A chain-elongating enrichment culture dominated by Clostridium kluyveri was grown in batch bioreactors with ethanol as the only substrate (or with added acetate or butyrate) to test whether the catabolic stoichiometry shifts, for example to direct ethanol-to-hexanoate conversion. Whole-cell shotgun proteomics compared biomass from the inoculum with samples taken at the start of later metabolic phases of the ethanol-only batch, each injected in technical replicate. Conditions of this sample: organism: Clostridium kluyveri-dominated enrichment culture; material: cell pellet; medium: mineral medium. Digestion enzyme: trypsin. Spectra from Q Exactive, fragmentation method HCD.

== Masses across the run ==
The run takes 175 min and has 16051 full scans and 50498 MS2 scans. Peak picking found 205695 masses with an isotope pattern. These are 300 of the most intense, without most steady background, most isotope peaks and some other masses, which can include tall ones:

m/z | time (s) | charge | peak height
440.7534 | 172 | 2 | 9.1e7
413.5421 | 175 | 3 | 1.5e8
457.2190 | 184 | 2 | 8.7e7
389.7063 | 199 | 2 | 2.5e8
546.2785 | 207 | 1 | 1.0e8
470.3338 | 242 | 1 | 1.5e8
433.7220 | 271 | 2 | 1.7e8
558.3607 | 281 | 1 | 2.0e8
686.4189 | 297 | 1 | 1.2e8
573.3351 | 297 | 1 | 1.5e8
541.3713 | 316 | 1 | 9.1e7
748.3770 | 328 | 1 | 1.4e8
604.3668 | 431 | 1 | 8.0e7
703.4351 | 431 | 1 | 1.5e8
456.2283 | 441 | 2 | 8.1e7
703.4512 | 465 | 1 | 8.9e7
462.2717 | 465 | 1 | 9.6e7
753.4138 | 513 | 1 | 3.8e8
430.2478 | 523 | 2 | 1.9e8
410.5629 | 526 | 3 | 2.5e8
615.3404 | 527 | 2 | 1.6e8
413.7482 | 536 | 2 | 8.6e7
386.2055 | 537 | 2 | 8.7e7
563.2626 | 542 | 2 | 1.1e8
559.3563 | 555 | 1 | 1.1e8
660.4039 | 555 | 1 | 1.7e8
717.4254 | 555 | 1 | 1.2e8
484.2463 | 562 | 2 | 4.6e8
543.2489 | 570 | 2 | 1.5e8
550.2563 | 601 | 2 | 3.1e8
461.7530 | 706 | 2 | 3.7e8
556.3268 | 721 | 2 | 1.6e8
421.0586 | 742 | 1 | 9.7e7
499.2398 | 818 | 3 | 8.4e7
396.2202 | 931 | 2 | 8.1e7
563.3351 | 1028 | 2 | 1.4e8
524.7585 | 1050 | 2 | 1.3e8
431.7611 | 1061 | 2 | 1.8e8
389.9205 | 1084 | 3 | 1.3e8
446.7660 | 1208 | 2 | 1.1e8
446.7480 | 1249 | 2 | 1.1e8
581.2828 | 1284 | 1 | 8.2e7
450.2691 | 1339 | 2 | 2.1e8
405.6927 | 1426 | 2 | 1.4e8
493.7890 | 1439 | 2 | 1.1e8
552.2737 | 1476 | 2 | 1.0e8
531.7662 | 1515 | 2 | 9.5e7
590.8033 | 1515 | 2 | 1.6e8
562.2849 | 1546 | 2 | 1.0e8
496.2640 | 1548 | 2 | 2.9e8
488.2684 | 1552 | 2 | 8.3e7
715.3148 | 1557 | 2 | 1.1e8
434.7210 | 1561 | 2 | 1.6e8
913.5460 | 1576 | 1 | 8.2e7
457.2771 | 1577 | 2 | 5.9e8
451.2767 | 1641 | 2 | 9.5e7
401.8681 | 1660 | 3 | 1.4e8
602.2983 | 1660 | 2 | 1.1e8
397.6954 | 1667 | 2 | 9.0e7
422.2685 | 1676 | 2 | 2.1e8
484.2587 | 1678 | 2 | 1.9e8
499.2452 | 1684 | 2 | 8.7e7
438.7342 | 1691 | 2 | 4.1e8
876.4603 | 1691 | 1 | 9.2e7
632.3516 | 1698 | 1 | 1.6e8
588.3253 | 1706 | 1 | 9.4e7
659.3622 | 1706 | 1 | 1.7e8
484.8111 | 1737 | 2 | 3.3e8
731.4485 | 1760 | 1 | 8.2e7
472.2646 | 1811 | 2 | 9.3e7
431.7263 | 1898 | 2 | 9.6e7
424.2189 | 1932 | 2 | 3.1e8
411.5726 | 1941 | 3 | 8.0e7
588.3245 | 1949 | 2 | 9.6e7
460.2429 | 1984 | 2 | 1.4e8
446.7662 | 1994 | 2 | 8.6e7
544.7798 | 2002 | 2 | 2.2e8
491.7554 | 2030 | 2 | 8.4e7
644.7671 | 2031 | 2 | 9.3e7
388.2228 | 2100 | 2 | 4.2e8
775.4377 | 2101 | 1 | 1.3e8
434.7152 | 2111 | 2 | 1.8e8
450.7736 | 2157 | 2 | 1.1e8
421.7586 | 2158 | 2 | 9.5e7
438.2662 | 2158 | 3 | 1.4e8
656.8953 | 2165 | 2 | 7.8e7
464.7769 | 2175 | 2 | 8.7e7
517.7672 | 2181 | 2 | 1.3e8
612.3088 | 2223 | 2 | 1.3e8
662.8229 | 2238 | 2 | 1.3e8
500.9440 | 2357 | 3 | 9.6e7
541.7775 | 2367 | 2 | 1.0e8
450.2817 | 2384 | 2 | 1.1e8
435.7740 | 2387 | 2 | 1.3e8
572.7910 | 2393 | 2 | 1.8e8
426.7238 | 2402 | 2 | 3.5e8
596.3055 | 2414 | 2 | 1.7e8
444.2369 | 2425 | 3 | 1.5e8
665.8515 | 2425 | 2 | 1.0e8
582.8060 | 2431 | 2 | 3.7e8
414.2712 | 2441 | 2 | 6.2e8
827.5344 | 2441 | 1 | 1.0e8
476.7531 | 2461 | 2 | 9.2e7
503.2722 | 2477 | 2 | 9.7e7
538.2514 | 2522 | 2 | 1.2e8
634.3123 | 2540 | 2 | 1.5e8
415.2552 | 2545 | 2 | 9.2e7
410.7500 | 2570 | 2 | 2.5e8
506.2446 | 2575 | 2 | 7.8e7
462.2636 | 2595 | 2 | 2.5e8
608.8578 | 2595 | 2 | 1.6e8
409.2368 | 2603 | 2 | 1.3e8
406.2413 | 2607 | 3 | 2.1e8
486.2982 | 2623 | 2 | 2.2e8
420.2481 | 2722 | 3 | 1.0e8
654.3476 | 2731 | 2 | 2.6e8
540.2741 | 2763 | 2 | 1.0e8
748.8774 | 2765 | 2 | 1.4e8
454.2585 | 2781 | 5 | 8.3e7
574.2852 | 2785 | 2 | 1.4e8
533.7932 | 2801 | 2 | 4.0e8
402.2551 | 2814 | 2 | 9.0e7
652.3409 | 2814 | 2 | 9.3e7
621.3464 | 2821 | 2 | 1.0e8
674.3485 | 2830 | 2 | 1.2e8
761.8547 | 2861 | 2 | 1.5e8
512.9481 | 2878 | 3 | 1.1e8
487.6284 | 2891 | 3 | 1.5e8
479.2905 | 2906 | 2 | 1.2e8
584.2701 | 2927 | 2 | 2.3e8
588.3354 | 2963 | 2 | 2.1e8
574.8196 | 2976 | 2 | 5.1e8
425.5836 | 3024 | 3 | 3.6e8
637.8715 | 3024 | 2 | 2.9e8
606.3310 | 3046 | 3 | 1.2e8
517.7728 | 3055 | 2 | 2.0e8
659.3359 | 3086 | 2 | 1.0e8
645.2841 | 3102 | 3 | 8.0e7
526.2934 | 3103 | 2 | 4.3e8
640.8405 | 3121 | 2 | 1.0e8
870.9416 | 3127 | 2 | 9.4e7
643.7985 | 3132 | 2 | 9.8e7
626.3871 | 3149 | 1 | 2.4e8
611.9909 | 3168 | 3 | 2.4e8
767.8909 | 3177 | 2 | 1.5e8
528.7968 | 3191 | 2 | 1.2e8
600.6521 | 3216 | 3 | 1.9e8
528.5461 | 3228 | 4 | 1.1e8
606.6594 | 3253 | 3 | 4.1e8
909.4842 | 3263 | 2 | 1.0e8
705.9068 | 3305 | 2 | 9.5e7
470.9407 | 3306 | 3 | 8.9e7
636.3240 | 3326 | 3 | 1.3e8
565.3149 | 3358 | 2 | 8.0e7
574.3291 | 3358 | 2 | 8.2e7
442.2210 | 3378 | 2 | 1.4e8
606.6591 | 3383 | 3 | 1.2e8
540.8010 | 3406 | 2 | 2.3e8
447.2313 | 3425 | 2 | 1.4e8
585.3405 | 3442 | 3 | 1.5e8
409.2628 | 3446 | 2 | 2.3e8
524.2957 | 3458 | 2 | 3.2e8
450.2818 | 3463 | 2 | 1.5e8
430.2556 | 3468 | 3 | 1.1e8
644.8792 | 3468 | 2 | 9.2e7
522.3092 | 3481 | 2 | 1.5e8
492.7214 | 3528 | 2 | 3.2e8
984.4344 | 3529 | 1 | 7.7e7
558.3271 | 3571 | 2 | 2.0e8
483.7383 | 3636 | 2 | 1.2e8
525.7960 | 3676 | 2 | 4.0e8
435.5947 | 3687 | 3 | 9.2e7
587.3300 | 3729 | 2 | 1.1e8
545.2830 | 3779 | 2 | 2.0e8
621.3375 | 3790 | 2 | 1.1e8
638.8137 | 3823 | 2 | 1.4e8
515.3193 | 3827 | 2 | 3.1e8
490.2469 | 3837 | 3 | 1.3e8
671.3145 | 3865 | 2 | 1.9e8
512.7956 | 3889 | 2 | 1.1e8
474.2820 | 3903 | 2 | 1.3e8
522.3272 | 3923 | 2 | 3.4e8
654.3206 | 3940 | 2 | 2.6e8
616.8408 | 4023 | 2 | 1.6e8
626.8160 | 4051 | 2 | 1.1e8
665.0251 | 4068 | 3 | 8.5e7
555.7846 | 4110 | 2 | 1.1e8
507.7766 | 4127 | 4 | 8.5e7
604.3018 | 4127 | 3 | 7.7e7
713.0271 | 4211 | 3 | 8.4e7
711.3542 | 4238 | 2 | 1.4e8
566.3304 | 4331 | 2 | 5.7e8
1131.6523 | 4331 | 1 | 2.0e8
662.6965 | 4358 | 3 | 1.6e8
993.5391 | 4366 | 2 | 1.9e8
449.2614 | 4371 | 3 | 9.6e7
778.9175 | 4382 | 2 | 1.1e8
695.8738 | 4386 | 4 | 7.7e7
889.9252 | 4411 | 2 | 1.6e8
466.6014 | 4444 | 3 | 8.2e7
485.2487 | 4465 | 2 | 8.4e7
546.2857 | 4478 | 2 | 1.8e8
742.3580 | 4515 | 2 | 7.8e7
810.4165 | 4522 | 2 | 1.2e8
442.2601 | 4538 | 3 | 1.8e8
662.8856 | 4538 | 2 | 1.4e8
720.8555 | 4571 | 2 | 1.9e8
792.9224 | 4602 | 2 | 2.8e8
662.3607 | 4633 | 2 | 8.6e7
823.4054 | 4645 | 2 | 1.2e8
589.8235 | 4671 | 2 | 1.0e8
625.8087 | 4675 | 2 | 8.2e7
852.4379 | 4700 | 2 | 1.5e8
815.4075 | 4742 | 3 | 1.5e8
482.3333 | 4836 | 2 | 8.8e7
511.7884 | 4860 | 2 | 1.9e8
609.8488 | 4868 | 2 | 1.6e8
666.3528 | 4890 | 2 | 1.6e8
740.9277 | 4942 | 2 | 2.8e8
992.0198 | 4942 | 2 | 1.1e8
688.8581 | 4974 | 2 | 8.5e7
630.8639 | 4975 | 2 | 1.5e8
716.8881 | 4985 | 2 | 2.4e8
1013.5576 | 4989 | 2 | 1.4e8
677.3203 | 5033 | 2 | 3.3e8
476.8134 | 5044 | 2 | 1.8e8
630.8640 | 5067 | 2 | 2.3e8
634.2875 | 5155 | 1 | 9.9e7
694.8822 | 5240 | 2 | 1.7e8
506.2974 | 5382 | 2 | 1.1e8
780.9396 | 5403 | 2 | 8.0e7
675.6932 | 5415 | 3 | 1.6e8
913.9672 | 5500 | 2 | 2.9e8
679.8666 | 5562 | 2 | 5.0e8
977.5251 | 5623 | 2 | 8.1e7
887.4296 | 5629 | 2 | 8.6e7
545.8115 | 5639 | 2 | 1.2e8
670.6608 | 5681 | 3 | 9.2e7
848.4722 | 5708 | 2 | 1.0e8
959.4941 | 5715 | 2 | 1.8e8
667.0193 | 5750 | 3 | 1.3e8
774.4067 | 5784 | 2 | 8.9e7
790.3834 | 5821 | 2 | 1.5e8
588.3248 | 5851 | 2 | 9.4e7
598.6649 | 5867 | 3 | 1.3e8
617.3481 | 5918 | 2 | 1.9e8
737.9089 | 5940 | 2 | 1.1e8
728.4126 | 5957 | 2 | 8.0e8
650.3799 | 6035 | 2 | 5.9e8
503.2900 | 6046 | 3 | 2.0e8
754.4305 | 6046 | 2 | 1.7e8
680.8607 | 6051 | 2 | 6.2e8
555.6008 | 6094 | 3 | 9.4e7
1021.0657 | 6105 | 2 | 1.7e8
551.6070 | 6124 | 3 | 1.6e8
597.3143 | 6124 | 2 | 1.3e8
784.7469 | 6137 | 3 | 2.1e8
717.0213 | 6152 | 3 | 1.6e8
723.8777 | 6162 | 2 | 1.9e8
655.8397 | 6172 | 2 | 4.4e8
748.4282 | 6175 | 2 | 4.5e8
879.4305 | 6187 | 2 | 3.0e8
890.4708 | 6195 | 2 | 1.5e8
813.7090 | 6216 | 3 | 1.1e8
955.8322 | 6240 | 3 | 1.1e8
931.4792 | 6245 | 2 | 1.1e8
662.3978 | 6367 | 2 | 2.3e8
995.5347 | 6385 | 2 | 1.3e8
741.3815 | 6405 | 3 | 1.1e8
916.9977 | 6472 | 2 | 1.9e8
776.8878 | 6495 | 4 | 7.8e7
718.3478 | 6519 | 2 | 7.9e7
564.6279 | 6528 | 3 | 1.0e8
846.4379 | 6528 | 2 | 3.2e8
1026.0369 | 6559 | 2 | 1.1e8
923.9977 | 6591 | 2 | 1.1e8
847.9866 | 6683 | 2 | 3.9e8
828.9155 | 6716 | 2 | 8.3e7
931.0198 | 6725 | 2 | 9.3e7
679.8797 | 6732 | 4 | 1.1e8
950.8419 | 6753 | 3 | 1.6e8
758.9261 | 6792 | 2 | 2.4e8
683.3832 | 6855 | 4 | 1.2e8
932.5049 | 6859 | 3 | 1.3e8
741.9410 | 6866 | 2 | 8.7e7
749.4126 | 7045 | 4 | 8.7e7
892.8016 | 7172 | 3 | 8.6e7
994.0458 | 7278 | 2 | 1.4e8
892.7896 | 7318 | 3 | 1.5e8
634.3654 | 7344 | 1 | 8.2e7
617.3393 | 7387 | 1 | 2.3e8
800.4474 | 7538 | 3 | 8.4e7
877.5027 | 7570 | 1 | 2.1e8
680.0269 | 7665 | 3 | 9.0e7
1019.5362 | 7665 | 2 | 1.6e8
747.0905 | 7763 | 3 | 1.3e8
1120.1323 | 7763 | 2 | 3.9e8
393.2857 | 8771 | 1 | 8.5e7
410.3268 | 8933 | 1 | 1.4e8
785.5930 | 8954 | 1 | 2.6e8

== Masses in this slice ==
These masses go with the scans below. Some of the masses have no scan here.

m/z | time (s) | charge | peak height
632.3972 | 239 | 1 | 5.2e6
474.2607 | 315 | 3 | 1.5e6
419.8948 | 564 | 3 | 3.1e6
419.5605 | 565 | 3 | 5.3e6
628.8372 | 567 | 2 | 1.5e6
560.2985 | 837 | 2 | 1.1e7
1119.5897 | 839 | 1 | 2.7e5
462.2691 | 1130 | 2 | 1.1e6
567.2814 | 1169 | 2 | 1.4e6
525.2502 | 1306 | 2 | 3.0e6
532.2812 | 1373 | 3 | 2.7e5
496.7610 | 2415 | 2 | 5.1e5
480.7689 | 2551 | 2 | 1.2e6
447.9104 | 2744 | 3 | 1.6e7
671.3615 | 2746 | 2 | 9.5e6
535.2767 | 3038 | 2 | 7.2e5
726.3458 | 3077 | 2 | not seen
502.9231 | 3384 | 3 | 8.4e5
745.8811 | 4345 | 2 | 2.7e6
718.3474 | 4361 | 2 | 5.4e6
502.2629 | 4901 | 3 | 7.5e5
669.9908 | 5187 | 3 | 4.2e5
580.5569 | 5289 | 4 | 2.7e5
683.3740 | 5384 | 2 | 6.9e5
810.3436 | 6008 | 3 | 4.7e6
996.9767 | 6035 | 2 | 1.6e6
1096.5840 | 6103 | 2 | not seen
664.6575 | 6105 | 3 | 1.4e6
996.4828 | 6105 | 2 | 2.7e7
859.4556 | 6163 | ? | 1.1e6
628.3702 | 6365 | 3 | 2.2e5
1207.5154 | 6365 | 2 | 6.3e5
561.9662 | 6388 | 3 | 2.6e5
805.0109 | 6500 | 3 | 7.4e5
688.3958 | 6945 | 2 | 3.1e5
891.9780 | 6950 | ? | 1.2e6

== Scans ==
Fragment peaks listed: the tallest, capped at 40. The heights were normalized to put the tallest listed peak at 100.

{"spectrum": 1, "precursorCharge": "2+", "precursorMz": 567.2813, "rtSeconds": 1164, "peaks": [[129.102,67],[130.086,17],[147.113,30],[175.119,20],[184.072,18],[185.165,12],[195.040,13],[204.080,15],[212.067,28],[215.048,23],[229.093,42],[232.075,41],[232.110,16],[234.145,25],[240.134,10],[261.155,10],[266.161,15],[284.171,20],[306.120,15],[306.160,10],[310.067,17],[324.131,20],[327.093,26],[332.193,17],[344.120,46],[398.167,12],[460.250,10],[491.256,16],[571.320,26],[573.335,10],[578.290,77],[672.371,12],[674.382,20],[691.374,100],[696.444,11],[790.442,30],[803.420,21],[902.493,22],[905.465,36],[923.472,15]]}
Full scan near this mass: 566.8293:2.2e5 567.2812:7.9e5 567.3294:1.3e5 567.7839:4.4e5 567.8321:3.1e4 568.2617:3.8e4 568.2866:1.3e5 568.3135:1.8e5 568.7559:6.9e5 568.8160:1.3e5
Assigned peaks:
  175.119 y1
  491.256 y4
  578.290 y5
  691.374 y6
  790.442 y7
  905.465 y8
  229.093 b2
  344.120 b3
  212.067 b2-NH3
  327.093 b3-NH3
Proposed peptide: NNDVLSTTNR
Posterior probability: 99%

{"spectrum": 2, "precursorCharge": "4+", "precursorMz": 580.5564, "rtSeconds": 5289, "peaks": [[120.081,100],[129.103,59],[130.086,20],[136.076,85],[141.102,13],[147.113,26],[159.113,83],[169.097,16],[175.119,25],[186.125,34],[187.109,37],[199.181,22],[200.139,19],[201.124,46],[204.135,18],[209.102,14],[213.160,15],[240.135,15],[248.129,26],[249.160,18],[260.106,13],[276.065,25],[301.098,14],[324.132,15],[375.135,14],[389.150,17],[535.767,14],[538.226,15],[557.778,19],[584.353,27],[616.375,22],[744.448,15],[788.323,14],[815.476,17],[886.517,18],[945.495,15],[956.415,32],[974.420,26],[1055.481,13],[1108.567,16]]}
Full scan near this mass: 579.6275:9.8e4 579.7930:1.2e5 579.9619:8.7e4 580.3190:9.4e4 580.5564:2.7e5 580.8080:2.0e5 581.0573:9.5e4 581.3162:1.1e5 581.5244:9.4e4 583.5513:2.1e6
Assigned peaks:
  147.113 y1
  744.448 y6
  260.106 b2
  375.135 b3
  129.103 y1-H2O
  130.086 y1-NH3
  120.081 imm(F)
Proposed peptide: VC(+57.02)DLINQDVFKENLKENLK
Posterior probability: 60%

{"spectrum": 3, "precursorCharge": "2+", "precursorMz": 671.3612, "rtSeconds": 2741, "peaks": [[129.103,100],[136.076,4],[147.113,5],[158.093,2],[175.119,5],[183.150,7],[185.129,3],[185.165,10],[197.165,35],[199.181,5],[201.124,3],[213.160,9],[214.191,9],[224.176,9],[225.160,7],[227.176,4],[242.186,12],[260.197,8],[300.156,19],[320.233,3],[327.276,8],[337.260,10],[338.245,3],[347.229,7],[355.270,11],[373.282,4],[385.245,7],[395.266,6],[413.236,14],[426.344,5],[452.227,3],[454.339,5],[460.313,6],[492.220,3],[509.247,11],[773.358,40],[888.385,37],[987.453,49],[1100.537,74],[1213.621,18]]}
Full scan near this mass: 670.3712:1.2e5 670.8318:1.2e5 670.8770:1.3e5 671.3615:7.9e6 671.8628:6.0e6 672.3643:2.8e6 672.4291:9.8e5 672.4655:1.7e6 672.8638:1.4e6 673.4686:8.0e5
Assigned peaks:
  175.119 y1
  452.227 y4
  509.247 y5
  773.358 y7
  888.385 y8
  987.453 y9
  1100.537 y10
  1213.621 y11
  242.186 b2
  355.270 b3
  454.339 b4
  158.093 y1-NH3
  492.220 y5-NH3
  224.176 b2-H2O
  225.160 b2-NH3
  337.260 b3-H2O
  338.245 b3-NH3
  214.191 a2
  327.276 a3
  426.344 a4
  185.165 int IV-CO
  199.181 int II-CO
  213.160 int IV
  227.176 int II
  136.076 imm(Y)
Proposed peptide: KIIVDTYGGYGR
Posterior probability: 99%

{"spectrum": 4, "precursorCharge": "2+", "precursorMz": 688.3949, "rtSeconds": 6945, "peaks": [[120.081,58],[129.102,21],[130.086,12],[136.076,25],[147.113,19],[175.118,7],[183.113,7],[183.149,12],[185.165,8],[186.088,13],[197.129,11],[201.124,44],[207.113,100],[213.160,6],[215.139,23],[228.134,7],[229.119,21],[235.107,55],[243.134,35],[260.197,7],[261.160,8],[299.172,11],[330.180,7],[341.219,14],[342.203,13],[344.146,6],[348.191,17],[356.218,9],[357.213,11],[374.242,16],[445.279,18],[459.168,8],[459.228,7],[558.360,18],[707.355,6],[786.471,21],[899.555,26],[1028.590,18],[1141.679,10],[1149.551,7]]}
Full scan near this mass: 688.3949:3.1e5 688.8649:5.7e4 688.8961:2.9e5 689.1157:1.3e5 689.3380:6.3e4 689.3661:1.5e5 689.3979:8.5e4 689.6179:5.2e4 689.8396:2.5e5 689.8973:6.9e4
Assigned peaks:
  147.113 y1
  260.197 y2
  374.242 y3
  445.279 y4
  558.360 y5
  786.471 y7
  899.555 y8
  1028.590 y9
  1141.679 y10
  235.107 b2
  348.191 b3
  129.102 y1-H2O
  130.086 y1-NH3
  357.213 y3-NH3
  330.180 b3-H2O
  459.228 b4-H2O
  207.113 a2
  185.165 int LV-CO
  186.088 int AN
  201.124 int VE-CO
  213.160 int LV
  215.139 int LE-CO
  228.134 int NL
  229.119 int VE
  243.134 int LE
  261.160 int FL
  299.172 int IAN
  342.203 int ELV
  356.218 int LEL
  120.081 imm(F)
Proposed peptide: SFLELVEIANLK
Posterior probability: 99%

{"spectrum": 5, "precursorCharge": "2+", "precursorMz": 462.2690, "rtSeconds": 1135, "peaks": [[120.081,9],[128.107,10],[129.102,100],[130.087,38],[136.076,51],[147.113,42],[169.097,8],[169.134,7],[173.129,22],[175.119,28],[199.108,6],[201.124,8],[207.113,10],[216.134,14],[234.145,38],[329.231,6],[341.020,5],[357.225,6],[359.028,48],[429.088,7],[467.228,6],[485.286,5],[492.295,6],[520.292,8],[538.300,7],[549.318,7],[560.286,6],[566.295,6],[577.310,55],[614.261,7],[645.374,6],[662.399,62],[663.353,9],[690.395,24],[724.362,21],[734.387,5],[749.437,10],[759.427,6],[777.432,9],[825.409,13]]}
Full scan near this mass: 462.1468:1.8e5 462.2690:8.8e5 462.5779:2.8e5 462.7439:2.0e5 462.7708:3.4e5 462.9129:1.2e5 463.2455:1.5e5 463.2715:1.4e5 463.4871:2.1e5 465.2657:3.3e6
Assigned peaks:
  147.113 y1
  234.145 y2
  357.225 b3
  520.292 b4
  577.310 b5
  690.395 b6
  777.432 b7
  129.102 y1-H2O
  130.087 y1-NH3
  216.134 y2-H2O
  560.286 b5-NH3
  329.231 a3
  492.295 a4
  549.318 a5
  662.399 a6
  749.437 a7
  173.129 int SI-CO
  201.124 int SI
  136.076 imm(Y)
Proposed peptide: RSIYGISK
Posterior probability: 80%

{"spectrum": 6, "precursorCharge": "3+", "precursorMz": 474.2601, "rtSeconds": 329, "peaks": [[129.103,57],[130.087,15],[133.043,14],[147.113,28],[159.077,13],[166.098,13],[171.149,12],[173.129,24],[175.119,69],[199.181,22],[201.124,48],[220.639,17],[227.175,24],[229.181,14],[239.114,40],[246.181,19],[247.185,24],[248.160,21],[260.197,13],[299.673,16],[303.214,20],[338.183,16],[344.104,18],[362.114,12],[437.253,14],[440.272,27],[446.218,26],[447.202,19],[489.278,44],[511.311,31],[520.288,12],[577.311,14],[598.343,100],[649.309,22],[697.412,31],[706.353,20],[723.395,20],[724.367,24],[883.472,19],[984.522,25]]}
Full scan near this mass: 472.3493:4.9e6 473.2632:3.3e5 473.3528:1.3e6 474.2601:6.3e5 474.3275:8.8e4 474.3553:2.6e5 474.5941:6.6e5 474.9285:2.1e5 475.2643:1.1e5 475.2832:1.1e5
Assigned peaks:
  175.119 y1
  303.214 y2
  440.272 y3
  220.639 y3(2+)
  511.311 y4
  598.343 y5
  299.673 y5(2+)
  697.412 y6
  883.472 y8
  984.522 y9
  239.114 b2
  338.183 b3
  437.253 b4
  724.367 b7
  520.288 b5-H2O
  577.311 b6-H2O
  706.353 b7-H2O
  159.077 int TG
  173.129 int TV-CO
  201.124 int TV
Proposed peptide: HTVVTGEVSAHKR
Posterior probability: 99%

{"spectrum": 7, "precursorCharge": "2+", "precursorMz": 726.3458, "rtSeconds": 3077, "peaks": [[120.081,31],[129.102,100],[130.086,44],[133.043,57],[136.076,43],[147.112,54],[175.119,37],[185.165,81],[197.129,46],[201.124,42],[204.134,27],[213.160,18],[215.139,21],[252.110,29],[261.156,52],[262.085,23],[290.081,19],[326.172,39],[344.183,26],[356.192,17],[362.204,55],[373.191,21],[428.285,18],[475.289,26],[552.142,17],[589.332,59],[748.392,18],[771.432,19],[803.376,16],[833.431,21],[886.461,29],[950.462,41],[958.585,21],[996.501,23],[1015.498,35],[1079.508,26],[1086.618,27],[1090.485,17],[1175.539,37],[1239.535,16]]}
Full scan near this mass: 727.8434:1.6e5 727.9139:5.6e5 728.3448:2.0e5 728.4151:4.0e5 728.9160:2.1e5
Assigned peaks:
  147.112 y1
  204.134 y2
  261.156 y3
  362.204 y4
  475.289 y5
  589.332 y6
  950.462 y9
  1079.508 y10
  1239.535 y11
  213.160 b2
  373.191 b3
  1090.485 b9
  129.102 y1-H2O
  130.086 y1-NH3
  771.432 y8-CH4SO
  886.461 y9-CH4SO
  1175.539 y11-CH4SO
  185.165 a2
  552.142 int C(+57.02)EDM(+15.99)
  133.043 imm(C(cam))
Proposed peptide: VLC(+57.02)EDM(+15.99)VNLTGGK
Posterior probability: 99%

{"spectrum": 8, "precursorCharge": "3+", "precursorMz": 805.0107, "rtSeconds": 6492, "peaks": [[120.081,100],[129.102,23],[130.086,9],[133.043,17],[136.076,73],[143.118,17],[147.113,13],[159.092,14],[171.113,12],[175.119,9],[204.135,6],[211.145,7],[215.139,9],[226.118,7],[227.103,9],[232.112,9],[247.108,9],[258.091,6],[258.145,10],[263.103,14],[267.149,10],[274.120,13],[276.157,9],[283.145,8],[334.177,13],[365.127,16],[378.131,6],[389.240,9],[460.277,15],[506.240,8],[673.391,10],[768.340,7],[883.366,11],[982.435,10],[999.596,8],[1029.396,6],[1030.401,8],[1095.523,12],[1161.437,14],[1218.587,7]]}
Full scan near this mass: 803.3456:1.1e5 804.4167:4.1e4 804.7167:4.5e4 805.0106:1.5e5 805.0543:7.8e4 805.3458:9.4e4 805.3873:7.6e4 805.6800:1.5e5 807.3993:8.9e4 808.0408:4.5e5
Assigned peaks:
  175.119 y1
  506.240 y4
  768.340 y6
  883.366 y7
  982.435 y8
  1095.523 y9
  365.127 b3
  378.131 int DFD
  120.081 imm(F)
  133.043 imm(C(cam))
Proposed peptide: FGC(+57.02)VDGPEFDGHLVDFDEAMR
Posterior probability: 90%

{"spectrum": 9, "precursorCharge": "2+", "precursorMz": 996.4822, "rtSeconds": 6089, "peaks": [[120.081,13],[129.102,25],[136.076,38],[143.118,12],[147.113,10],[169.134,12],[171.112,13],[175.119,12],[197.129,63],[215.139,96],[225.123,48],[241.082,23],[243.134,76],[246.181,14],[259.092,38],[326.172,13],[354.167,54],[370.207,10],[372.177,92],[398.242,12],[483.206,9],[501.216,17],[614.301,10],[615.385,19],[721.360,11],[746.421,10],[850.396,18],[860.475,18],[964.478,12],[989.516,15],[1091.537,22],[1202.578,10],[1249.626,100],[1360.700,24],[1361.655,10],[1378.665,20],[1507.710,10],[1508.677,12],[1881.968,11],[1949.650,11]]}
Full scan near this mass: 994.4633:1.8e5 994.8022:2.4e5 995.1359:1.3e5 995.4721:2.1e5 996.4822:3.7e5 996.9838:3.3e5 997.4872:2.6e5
Assigned peaks:
  147.113 y1
  246.181 y2
  615.385 y6
  746.421 y7
  860.475 y8
  989.516 y9
  1249.626 y11
  1378.665 y12
  1507.710 y13
  243.134 b2
  372.177 b3
  614.301 b5
  129.102 y1-H2O
  1361.655 y12-NH3
  225.123 b2-H2O
  354.167 b3-H2O
  215.139 a2
  241.082 int EE-H2O
  259.092 int EE
  370.207 int GAQL
  501.216 int ELEE
  136.076 imm(Y)
Proposed peptide: EIELEEPYENMGAQLVK
Posterior probability: 99%

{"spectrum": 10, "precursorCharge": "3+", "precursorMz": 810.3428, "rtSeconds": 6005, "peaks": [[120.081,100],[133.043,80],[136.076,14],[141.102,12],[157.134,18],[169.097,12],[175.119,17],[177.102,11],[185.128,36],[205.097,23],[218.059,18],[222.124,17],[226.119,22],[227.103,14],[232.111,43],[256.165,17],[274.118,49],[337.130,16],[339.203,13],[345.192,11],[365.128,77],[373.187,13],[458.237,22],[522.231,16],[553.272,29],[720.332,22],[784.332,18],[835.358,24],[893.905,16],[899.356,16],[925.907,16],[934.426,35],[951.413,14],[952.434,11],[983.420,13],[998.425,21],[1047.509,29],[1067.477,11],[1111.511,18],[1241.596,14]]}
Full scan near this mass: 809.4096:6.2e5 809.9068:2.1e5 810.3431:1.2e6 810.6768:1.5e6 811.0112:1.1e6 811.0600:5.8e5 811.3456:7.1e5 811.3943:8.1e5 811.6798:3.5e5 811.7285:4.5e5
Relative to scan 8, the neutral mass is about 16.00 Da heavier. The peaks in common include that scan's b3 and y1. Shifted by that mass: scan 8's y4 to 522.231, y6 to 784.332, y7 to 899.356, y8 to 998.425, y9 to 1111.511.
Assigned peaks:
  175.119 y1
  522.231 y4
  784.332 y6
  899.356 y7
  998.425 y8
  1111.511 y9
  925.907 y16(2+)
  983.420 y17(2+)
  205.097 b2
  365.128 b3
  458.237 y4-CH4SO
  720.332 y6-CH4SO
  835.358 y7-CH4SO
  934.426 y8-CH4SO
  1047.509 y9-CH4SO
  1241.596 y11-CH4SO
  893.905 y16-CH4SO(2+)
  951.413 y17-CH4SO(2+)
  177.102 a2
  337.130 a3
  120.081 imm(F)
  133.043 imm(C(cam))
Proposed peptide: FGC(+57.02)VDGPEFDGHLVDFDEAM(+15.99)R
Posterior probability: 99%

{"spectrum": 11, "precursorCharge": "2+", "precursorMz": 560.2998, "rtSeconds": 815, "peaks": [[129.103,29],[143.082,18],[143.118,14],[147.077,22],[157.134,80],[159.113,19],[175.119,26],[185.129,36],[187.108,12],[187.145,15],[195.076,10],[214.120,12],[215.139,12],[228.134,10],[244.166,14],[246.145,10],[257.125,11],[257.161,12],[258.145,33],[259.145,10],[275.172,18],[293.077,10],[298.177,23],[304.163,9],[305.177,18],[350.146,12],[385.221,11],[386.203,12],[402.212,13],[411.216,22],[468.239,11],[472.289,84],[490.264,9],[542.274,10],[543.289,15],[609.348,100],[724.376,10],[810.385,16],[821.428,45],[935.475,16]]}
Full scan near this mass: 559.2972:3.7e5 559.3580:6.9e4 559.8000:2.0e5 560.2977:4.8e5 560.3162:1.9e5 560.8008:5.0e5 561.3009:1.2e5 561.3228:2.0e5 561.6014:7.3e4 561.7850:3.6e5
Assigned peaks:
  175.119 y1
  472.289 y4
  609.348 y5
  305.177 y5(2+)
  724.376 y6
  821.428 y7
  411.216 y7(2+)
  935.475 y8
  468.239 y8(2+)
  185.129 b2
  402.212 y7-H2O(2+)
  157.134 a2
  228.134 int LN
  298.177 int PVT
  350.146 int PDH
Proposed peptide: ALNPDHPVTR
Posterior probability: 99%

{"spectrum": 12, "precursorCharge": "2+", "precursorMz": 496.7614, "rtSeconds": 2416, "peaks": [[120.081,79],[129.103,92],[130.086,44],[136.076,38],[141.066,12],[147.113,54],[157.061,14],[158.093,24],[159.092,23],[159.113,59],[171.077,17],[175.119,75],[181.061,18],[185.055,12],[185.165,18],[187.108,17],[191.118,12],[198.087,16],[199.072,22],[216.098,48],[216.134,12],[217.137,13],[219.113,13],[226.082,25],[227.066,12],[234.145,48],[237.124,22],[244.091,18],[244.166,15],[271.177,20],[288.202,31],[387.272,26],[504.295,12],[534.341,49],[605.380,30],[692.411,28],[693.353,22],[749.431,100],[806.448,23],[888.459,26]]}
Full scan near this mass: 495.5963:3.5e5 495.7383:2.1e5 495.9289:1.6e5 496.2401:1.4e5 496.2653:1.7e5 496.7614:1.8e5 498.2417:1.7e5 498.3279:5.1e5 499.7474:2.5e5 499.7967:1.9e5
Assigned peaks:
  175.119 y1
  288.202 y2
  387.272 y3
  534.341 y4
  605.380 y5
  692.411 y6
  749.431 y7
  244.091 b2
  158.093 y1-NH3
  271.177 y2-NH3
  226.082 b2-H2O
  227.066 b2-NH3
  216.098 a2
  191.118 int AF-CO
  219.113 int AF
  120.081 imm(F)
Proposed peptide: NEGSAFVIR
Posterior probability: 99%

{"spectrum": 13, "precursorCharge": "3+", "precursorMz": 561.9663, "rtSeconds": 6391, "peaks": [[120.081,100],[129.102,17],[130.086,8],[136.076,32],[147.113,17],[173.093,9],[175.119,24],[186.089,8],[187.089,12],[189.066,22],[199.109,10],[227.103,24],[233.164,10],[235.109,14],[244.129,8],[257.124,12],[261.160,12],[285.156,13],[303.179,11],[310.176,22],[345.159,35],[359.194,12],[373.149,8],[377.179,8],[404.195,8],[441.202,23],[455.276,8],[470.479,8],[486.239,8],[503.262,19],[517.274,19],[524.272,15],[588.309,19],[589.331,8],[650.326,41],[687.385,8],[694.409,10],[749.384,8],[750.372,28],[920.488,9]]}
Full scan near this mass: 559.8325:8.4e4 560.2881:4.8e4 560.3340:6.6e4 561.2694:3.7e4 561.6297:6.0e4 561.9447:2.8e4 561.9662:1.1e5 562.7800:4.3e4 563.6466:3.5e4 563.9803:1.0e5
Assigned peaks:
  147.113 y1
  310.176 y2
  524.272 y4
  750.372 y6
  285.156 b3
  503.262 b5
  129.102 y1-H2O
  130.086 y1-NH3
  486.239 b5-NH3
  257.124 int NAA
  404.195 int NAAF
  441.202 int PEVD
  120.081 imm(F)
  136.076 imm(Y)
Proposed peptide: VNAAFIFVAPEVDYK via the M+1 peak
Posterior probability: 99%

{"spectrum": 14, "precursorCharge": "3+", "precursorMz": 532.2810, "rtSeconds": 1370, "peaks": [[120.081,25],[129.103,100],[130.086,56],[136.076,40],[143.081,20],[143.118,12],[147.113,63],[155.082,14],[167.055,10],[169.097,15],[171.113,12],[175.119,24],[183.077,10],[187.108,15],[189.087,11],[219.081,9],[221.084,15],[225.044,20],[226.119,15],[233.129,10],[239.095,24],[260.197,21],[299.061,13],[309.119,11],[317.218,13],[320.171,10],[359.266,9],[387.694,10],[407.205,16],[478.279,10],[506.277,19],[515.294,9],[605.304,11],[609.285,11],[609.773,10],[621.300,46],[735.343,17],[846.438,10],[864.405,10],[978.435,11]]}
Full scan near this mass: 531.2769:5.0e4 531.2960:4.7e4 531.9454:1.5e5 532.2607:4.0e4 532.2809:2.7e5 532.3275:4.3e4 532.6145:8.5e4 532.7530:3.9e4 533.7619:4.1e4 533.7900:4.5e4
Assigned peaks:
  147.113 y1
  260.197 y2
  359.266 y3
  320.171 b2
  407.205 b3
  506.277 b4
  621.300 b5
  735.343 b6
  978.435 b8
  129.103 y1-H2O
  130.086 y1-NH3
  609.285 b10-H2O(2+)
  609.773 b10-NH3(2+)
  478.279 a4
  169.097 int SV-H2O
  187.108 int SV
  136.076 imm(Y)
Proposed peptide: RYSVDNENKEVLK via the M+1 peak
Posterior probability: 99%

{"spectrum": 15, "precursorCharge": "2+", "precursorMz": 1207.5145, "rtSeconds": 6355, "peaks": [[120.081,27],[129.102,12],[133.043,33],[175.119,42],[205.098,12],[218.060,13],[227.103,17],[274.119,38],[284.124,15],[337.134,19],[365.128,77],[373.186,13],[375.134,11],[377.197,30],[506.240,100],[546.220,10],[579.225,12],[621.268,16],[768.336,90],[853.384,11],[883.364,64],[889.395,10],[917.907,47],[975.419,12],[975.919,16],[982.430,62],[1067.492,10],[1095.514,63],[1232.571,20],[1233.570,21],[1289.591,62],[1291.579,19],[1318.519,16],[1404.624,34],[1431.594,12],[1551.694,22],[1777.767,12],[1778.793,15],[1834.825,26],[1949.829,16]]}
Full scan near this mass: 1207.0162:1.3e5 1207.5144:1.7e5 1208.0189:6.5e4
Assigned peaks:
  175.119 y1
  377.197 y3
  506.240 y4
  621.268 y5
  768.336 y6
  883.364 y7
  982.430 y8
  1095.514 y9
  1232.571 y10
  1289.591 y11
  1404.624 y12
  1551.694 y13
  1777.767 y15
  889.395 y15(2+)
  1834.825 y16
  917.907 y16(2+)
  1949.829 y17
  975.419 y17(2+)
  205.098 b2
  365.128 b3
  579.225 b5
  1318.519 b12
  1431.594 b13
  337.134 a3
  218.060 int GC(+57.02)
  227.103 int PE
  284.124 int GPE
  375.134 int C(+57.02)VD
  546.220 int PEFDG
  120.081 imm(F)
  133.043 imm(C(cam))
  975.919 y17(2+) isotope
  1233.570 y10 isotope
Proposed peptide: FGC(+57.02)VDGPEFDGHLVDFDEAMR via the M+1 peak
Posterior probability: 99%

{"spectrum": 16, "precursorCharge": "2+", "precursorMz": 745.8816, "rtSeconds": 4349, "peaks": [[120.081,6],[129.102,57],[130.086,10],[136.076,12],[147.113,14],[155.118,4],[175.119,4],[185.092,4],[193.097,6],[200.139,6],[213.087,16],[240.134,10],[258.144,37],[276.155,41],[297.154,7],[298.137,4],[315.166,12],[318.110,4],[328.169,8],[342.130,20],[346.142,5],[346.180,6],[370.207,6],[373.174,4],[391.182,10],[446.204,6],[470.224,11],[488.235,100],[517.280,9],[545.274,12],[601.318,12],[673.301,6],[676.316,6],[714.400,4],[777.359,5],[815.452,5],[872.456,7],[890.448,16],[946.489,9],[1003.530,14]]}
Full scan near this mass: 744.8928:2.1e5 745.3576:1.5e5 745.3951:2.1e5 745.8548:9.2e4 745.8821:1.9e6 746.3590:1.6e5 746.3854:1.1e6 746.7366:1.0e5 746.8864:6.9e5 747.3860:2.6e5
Assigned peaks:
  147.113 y1
  276.155 y2
  391.182 y3
  488.235 y4
  601.318 y5
  714.400 y6
  815.452 y7
  946.489 y8
  200.139 b2
  315.166 b3
  446.204 b4
  545.274 b5
  676.316 b6
  777.359 b7
  890.448 b8
  1003.530 b9
  129.102 y1-H2O
  130.086 y1-NH3
  258.144 y2-H2O
  373.174 y3-H2O
  470.224 y4-H2O
  297.154 b3-H2O
  298.137 b3-NH3
  517.280 a5
  185.092 int PD-CO
  213.087 int PD
  318.110 int ADM
  328.169 int MTL-H2O
  342.130 int PDE
  346.142 int DMV
  346.180 int MTL
Proposed peptide: KADMVMTLIPDEK
Posterior probability: 99%

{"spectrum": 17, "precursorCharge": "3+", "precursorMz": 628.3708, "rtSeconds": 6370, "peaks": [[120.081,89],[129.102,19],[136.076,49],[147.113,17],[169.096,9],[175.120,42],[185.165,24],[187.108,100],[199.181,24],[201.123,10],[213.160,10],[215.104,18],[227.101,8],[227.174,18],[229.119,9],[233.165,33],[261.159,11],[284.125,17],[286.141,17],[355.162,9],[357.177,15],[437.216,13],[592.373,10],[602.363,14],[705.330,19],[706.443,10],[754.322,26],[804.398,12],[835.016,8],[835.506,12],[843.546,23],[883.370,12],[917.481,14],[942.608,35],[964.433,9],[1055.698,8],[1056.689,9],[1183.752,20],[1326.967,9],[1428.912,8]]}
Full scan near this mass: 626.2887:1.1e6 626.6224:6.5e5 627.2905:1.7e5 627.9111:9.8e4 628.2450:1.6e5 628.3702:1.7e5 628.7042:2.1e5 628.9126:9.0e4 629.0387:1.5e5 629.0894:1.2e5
Assigned peaks:
  175.120 y1
  602.363 y5
  843.546 y7
  942.608 y8
  1055.698 y9
  1183.752 y11
  592.373 y11(2+)
  706.443 y13(2+)
  835.016 y16(2+)
  215.104 b2
  284.125 b3-H2O
  355.162 b4-H2O
  187.108 a2
  286.141 int AVD
  357.177 int DLGA
Proposed peptide: DVSAVDLGAIVIKEAVKR
Posterior probability: 90%

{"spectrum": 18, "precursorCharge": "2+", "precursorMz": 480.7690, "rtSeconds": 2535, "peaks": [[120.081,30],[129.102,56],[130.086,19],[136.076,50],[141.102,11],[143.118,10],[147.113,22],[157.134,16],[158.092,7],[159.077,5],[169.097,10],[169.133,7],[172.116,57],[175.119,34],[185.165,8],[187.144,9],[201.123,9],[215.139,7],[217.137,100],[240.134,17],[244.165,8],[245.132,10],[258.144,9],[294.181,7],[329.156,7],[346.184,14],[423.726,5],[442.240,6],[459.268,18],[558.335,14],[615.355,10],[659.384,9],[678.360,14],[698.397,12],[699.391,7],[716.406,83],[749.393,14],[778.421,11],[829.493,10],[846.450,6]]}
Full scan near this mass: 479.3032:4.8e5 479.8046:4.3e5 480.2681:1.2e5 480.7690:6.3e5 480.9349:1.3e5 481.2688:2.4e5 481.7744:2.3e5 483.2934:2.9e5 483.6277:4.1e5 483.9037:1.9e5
Assigned peaks:
  175.119 y1
  346.184 y3
  459.268 y4
  558.335 y5
  659.384 y6
  716.406 y7
  829.493 y8
  245.132 b2
  615.355 b6
  158.092 y1-NH3
  329.156 y3-NH3
  442.240 y4-NH3
  698.397 y7-H2O
  217.137 a2
  159.077 int GT
  201.123 int TV
  240.134 int GTV-H2O
  258.144 int GTV
Proposed peptide: MIGTVLGNR
Posterior probability: 99%

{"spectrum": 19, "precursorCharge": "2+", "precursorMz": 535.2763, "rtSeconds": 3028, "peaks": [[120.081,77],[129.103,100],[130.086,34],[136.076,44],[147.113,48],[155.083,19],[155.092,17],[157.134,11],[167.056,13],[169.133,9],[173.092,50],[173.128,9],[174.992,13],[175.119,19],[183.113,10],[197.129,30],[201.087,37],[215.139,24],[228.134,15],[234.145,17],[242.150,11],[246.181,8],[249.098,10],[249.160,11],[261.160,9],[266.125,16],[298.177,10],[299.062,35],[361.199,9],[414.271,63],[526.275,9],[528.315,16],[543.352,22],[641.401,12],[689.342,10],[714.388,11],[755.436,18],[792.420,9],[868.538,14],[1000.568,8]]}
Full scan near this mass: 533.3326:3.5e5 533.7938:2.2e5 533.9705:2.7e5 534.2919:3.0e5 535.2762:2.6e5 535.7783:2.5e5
Assigned peaks:
  147.113 y1
  234.145 y2
  266.125 b2
  526.275 b4
  689.342 b5
  129.103 y1-H2O
  130.086 y1-NH3
  249.098 b2-NH3
  361.199 b3-H2O
  120.081 imm(F)
  136.076 imm(Y)
Proposed peptide: HQLFYFSK
Posterior probability: 99%

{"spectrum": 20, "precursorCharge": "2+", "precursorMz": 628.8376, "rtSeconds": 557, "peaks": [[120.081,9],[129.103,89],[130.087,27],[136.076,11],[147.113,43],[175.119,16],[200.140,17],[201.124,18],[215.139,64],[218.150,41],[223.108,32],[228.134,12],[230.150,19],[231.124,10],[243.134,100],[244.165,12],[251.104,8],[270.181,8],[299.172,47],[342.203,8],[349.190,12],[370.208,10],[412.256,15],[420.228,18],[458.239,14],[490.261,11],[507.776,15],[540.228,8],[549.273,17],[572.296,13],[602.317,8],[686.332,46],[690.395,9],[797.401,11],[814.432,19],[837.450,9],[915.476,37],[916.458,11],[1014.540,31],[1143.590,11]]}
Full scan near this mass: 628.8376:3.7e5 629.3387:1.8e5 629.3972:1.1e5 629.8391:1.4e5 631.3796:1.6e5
Assigned peaks:
  147.113 y1
  218.150 y2
  349.190 y3
  420.228 y4
  549.273 y5
  686.332 y6
  814.432 y7
  915.476 y8
  458.239 y8(2+)
  1014.540 y9
  507.776 y9(2+)
  1143.590 y10
  572.296 y10(2+)
  243.134 b2
  342.203 b3
  837.450 b7
  129.103 y1-H2O
  130.087 y1-NH3
  200.140 y2-H2O
  201.124 y2-NH3
  797.401 y7-NH3
  690.395 b6-H2O
  215.139 a2
  230.150 int TK
Proposed peptide: IEVTKHEAMAK
Posterior probability: 99%

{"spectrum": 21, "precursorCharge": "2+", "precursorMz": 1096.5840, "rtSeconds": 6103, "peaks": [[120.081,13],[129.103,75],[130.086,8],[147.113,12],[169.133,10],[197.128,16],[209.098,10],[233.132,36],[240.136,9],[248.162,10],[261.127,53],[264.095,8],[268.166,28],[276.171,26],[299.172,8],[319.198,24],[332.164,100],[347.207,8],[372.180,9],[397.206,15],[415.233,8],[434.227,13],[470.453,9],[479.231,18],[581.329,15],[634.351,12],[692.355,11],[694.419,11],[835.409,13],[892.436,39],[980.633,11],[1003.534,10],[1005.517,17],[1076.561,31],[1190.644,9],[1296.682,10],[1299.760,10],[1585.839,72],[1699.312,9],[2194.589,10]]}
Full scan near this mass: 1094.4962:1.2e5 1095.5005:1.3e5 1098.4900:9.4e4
Assigned peaks:
  147.113 y1
  248.162 y2
  319.198 y3
  434.227 y4
  634.351 y6
  835.409 y9
  892.436 y10
  1005.517 y11
  1076.561 y12
  1585.839 y17
  261.127 b2
  332.164 b3
  479.231 b4
  1003.534 b9
  129.103 y1-H2O
  130.086 y1-NH3
  197.128 b2-CH4SO
  268.166 b3-CH4SO
  415.233 b4-CH4SO
  233.132 a2
  276.171 int FK
  299.172 int ALGG
  347.207 int AFK
  397.206 int PDAL
  581.329 int PDALIA
  120.081 imm(F)
Proposed peptide: M(+15.99)IAFKPDALIALGGGSSIDATK
Posterior probability: 99%

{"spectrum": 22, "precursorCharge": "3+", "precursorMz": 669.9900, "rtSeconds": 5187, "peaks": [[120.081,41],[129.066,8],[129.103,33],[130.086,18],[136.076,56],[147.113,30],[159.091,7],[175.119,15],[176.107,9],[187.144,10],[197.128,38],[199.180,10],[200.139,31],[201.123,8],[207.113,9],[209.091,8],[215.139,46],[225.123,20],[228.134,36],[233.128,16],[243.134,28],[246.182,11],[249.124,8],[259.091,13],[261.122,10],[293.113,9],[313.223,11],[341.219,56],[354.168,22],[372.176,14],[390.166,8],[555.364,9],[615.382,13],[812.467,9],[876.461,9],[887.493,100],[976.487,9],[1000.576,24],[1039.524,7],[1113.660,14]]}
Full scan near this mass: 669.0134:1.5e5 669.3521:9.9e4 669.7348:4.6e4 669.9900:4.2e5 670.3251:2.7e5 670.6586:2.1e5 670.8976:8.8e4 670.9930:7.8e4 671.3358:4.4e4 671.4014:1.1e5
Compared with scan 9, the neutral mass is about 16.00 Da heavier. Recurring here: that scan's b2, b3, y1, y2 and y6. Shifted by that mass: that scan's y8 to 876.461.
Assigned peaks:
  147.113 y1
  246.182 y2
  615.382 y6
  876.461 y8
  243.134 b2
  372.176 b3
  129.103 y1-H2O
  130.086 y1-NH3
  812.467 y8-CH4SO
  225.123 b2-H2O
  354.168 b3-H2O
  215.139 a2
  341.219 int QLV
  390.166 int EPY
  136.076 imm(Y)
Proposed peptide: EIELEEPYENM(+15.99)GAQLVK
Posterior probability: 90%

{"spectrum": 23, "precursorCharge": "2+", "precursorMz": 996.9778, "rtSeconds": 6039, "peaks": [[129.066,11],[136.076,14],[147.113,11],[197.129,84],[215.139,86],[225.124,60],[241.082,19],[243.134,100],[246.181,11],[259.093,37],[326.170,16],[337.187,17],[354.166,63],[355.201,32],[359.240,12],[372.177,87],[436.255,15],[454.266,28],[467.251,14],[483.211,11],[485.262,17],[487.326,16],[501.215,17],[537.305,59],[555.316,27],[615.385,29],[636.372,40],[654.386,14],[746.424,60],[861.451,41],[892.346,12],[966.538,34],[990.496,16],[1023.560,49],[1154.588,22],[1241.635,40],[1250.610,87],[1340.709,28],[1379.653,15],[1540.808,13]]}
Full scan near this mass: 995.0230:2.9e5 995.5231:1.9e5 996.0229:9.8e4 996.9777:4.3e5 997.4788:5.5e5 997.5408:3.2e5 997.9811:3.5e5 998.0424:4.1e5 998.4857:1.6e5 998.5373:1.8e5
Compared with scan 9, the neutral mass is about 0.99 Da heavier. The peaks in common include scan 9's b2, b3, y1, y2, y6 and y7. Moved by the same mass: that scan's y8 to 861.451, y9 to 990.496, y11 to 1250.610, y12 to 1379.653.
Assigned peaks:
  147.113 y1
  246.181 y2
  487.326 y4
  615.385 y6
  746.424 y7
  861.451 y8
  990.496 y9
  1250.610 y11
  1379.653 y12
  243.134 b2
  372.177 b3
  485.262 b4
  225.124 b2-H2O
  354.166 b3-H2O
  467.251 b4-H2O
  215.139 a2
  129.066 int GA
  241.082 int EE-H2O
  259.093 int EE
  136.076 imm(Y)
Proposed peptide: EIELEEPYEN(+0.98)MGAQLVK
Posterior probability: 99%

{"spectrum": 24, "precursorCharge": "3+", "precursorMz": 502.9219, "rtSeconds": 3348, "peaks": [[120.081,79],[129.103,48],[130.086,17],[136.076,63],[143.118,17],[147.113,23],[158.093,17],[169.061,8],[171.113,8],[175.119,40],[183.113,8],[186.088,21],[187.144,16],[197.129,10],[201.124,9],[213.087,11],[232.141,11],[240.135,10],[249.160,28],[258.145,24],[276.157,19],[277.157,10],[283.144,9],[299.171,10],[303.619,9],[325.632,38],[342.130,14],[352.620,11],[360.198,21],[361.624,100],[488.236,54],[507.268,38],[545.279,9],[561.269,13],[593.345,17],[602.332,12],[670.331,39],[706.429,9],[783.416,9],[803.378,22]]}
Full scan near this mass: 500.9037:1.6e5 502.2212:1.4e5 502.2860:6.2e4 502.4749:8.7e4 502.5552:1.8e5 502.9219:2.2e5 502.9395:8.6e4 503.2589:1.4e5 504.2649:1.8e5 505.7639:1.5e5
Against scan 16, this peptide measures about 16.00 Da heavier. The peaks in common include scan 16's y1, y2 and y4. Shifted by that mass: scan 16's b5 to 561.269.
Assigned peaks:
  147.113 y1
  276.157 y2
  488.236 y4
  561.269 b5
  129.103 y1-H2O
  130.086 y1-NH3
  258.145 y2-H2O
  183.113 b2-NH3
Proposed peptide: KADM(+15.99)VMTLIPDEK
Posterior probability: 55%
Other candidates: KADMVM(+15.99)TLIPDEK (confidence 35%)

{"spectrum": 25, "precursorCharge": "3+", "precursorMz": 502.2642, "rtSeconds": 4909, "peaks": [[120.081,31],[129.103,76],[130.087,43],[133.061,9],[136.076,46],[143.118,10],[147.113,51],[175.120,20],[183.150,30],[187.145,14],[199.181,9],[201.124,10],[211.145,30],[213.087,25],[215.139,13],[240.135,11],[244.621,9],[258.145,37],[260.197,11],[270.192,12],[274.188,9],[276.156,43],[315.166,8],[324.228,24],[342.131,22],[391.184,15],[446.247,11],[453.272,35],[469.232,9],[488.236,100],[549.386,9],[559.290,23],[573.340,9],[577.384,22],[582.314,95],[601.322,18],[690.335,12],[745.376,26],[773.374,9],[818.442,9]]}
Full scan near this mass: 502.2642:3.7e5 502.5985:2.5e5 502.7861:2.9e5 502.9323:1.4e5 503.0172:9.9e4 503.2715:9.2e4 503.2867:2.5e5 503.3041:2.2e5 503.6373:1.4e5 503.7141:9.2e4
Assigned peaks: none made
Proposed peptide: unknown

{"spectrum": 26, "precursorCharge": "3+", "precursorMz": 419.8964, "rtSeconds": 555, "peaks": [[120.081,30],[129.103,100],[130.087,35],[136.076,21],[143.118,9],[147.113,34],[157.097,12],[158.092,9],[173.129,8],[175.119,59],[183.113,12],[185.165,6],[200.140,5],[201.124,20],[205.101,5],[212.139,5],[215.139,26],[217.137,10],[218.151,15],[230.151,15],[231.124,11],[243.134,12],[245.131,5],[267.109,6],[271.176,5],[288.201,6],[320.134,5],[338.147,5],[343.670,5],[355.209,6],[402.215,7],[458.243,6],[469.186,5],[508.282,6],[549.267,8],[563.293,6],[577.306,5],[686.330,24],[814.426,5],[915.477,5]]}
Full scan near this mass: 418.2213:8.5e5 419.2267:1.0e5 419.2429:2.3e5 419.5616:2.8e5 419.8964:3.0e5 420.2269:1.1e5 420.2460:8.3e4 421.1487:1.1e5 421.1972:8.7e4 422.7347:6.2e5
Assigned peaks:
  147.113 y1
  218.151 y2
  549.267 y5
  686.330 y6
  343.670 y6(2+)
  814.426 y7
  915.477 y8
  458.243 y8(2+)
  243.134 b2
  129.103 y1-H2O
  130.087 y1-NH3
  200.140 y2-H2O
  201.124 y2-NH3
  402.215 y4-H2O
  563.293 y10-H2O(2+)
  215.139 a2
  320.134 int HEA-H2O
  338.147 int HEA
  469.186 int HEAM
Proposed peptide: IEVTKHEAMAK via the M+1 peak
Posterior probability: 99%

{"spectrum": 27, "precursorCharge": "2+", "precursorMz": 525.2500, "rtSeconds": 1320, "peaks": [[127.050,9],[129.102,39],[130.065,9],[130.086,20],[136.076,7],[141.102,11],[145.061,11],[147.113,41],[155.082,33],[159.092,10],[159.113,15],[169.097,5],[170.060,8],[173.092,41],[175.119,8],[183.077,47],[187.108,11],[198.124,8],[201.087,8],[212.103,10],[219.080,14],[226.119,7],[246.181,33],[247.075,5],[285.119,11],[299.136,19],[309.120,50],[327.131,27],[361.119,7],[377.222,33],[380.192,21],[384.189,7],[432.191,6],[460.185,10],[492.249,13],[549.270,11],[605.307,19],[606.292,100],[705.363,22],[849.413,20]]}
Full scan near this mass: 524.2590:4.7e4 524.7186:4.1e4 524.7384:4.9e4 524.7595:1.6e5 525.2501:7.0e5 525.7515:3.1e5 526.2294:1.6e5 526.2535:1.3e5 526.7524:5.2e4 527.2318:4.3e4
Assigned peaks:
  147.113 y1
  246.181 y2
  377.222 y3
  492.249 y4
  549.270 y5
  606.292 y6
  705.363 y7
  849.413 y9
  201.087 b2
  129.102 y1-H2O
  130.086 y1-NH3
  183.077 b2-H2O
  327.131 b4-H2O
  173.092 a2
  127.050 int GS-H2O
  145.061 int GS
  159.113 int SV-CO
  169.097 int SV-H2O
  187.108 int SV
  219.080 int N(+0.98)M-CO
  247.075 int N(+0.98)M
  361.119 int GGN(+0.98)M
Proposed peptide: EAGSVGGN(+0.98)MVK
Posterior probability: 99%

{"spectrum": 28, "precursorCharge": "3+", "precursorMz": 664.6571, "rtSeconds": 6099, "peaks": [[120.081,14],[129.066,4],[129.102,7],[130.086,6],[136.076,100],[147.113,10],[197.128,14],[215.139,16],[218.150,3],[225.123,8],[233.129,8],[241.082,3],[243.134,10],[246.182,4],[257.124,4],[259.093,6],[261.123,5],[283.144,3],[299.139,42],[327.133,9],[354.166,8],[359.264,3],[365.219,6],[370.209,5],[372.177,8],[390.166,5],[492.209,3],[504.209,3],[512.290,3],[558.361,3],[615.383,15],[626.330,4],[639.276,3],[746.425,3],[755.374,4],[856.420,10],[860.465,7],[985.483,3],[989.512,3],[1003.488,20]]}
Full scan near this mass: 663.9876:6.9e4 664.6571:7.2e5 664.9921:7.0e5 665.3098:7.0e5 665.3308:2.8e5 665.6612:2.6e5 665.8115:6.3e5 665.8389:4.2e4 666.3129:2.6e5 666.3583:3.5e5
The same neutral mass as scan 9, at another charge and at about the same time. The peaks in common include that scan's b2, b3, y1, y2, y6, y7, y8 and y9.
Assigned peaks:
  147.113 y1
  246.182 y2
  359.264 y3
  558.361 y5
  615.383 y6
  746.425 y7
  860.465 y8
  989.512 y9
  243.134 b2
  372.177 b3
  129.102 y1-H2O
  130.086 y1-NH3
  225.123 b2-H2O
  354.166 b3-H2O
  215.139 a2
  129.066 int GA
  233.129 int PY-CO
  241.082 int EE-H2O
  257.124 int GAQ
  259.093 int EE
  261.123 int PY
  370.209 int GAQL
  390.166 int EPY
  504.209 int PYEN
  136.076 imm(Y)
Proposed peptide: EIELEEPYENMGAQLVK
Posterior probability: 99%

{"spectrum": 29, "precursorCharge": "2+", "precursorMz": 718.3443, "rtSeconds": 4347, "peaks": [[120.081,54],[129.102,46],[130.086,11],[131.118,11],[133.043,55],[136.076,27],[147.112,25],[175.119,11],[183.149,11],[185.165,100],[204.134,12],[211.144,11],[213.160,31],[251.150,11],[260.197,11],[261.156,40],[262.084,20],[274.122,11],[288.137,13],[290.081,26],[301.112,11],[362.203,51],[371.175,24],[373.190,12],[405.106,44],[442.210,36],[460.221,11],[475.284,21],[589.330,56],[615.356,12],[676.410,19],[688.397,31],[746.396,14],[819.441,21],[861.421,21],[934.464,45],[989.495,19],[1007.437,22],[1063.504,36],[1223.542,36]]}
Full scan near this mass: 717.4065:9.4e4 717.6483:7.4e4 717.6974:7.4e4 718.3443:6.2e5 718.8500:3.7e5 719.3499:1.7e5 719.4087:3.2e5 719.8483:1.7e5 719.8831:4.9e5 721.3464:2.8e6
Compared with scan 7, the neutral mass is about 16.00 Da lighter. Shared peaks include scan 7's b2, b3, y1, y2, y3, y4, y5 and y6. Moved by the same mass: scan 7's y9 to 934.464, y10 to 1063.504, y11 to 1223.542.
Assigned peaks:
  147.112 y1
  204.134 y2
  261.156 y3
  362.203 y4
  475.284 y5
  589.330 y6
  688.397 y7
  819.441 y8
  934.464 y9
  1063.504 y10
  1223.542 y11
  213.160 b2
  373.190 b3
  129.102 y1-H2O
  130.086 y1-NH3
  185.165 a2
  262.084 int C(+57.02)E-CO
  274.122 int LC(+57.02)
  290.081 int C(+57.02)E
  405.106 int C(+57.02)ED
  133.043 imm(C(cam))
Proposed peptide: VLC(+57.02)EDMVNLTGGK
Posterior probability: 90%

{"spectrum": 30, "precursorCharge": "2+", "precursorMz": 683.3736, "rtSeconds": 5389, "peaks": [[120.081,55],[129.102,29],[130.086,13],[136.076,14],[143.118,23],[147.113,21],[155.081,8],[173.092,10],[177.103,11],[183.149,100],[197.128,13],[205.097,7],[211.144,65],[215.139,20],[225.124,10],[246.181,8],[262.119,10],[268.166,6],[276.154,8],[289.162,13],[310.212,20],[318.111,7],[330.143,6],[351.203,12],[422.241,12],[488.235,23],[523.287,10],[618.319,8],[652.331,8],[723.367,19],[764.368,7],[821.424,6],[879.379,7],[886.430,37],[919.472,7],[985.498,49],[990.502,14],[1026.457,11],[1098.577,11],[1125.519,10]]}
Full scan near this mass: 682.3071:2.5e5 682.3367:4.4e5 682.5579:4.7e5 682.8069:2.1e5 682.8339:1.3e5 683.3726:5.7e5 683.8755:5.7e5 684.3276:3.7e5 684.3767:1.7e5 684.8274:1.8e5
Assigned peaks:
  147.113 y1
  351.203 y3
  422.241 y4
  523.287 y5
  652.331 y6
  723.367 y7
  886.430 y8
  985.498 y9
  1098.577 y10
  268.166 b3
  129.102 y1-H2O
  130.086 y1-NH3
  143.118 a2
  155.081 int TA-H2O
  173.092 int TA
  177.103 int GF-CO
  183.149 int IP-CO
  205.097 int GF
  211.144 int IP
  310.212 int PIV
  120.081 imm(F)
  136.076 imm(Y)
Proposed peptide: GIPIVYAETAGFK
Posterior probability: 99%

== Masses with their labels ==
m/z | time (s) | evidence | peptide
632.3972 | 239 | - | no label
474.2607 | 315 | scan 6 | HTVVTGEVSAHKR
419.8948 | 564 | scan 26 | IEVTKHEAMAK via the M+1 peak
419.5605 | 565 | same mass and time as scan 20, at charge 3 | IEVTKHEAMAK
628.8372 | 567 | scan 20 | IEVTKHEAMAK
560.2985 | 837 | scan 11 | ALNPDHPVTR
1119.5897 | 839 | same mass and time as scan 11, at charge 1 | ALNPDHPVTR
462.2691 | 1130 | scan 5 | RSIYGISK (uncertain)
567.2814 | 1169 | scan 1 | NNDVLSTTNR
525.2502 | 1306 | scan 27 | EAGSVGGN(+0.98)MVK
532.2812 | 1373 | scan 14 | RYSVDNENKEVLK via the M+1 peak
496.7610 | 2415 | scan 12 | NEGSAFVIR
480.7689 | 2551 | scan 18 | MIGTVLGNR
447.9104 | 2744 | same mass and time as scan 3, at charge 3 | KIIVDTYGGYGR
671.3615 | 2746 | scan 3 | KIIVDTYGGYGR
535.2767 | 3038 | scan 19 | HQLFYFSK
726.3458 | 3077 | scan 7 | VLC(+57.02)EDM(+15.99)VNLTGGK
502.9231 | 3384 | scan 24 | KADM(+15.99)VMTLIPDEK (site uncertain)
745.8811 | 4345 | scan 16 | KADMVMTLIPDEK
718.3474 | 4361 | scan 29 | VLC(+57.02)EDMVNLTGGK
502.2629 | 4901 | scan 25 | no label
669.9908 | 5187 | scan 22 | EIELEEPYENM(+15.99)GAQLVK
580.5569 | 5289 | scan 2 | VC(+57.02)DLINQDVFKENLKENLK (uncertain)
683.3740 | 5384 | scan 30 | GIPIVYAETAGFK
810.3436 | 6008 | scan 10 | FGC(+57.02)VDGPEFDGHLVDFDEAM(+15.99)R
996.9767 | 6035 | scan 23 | EIELEEPYEN(+0.98)MGAQLVK
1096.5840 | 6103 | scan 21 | M(+15.99)IAFKPDALIALGGGSSIDATK
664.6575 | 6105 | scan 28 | EIELEEPYENMGAQLVK
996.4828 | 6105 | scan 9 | EIELEEPYENMGAQLVK
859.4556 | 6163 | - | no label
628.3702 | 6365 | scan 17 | DVSAVDLGAIVIKEAVKR
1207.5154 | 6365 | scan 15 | FGC(+57.02)VDGPEFDGHLVDFDEAMR via the M+1 peak
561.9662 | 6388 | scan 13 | VNAAFIFVAPEVDYK via the M+1 peak
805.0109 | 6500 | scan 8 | FGC(+57.02)VDGPEFDGHLVDFDEAMR
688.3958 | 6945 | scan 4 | SFLELVEIANLK
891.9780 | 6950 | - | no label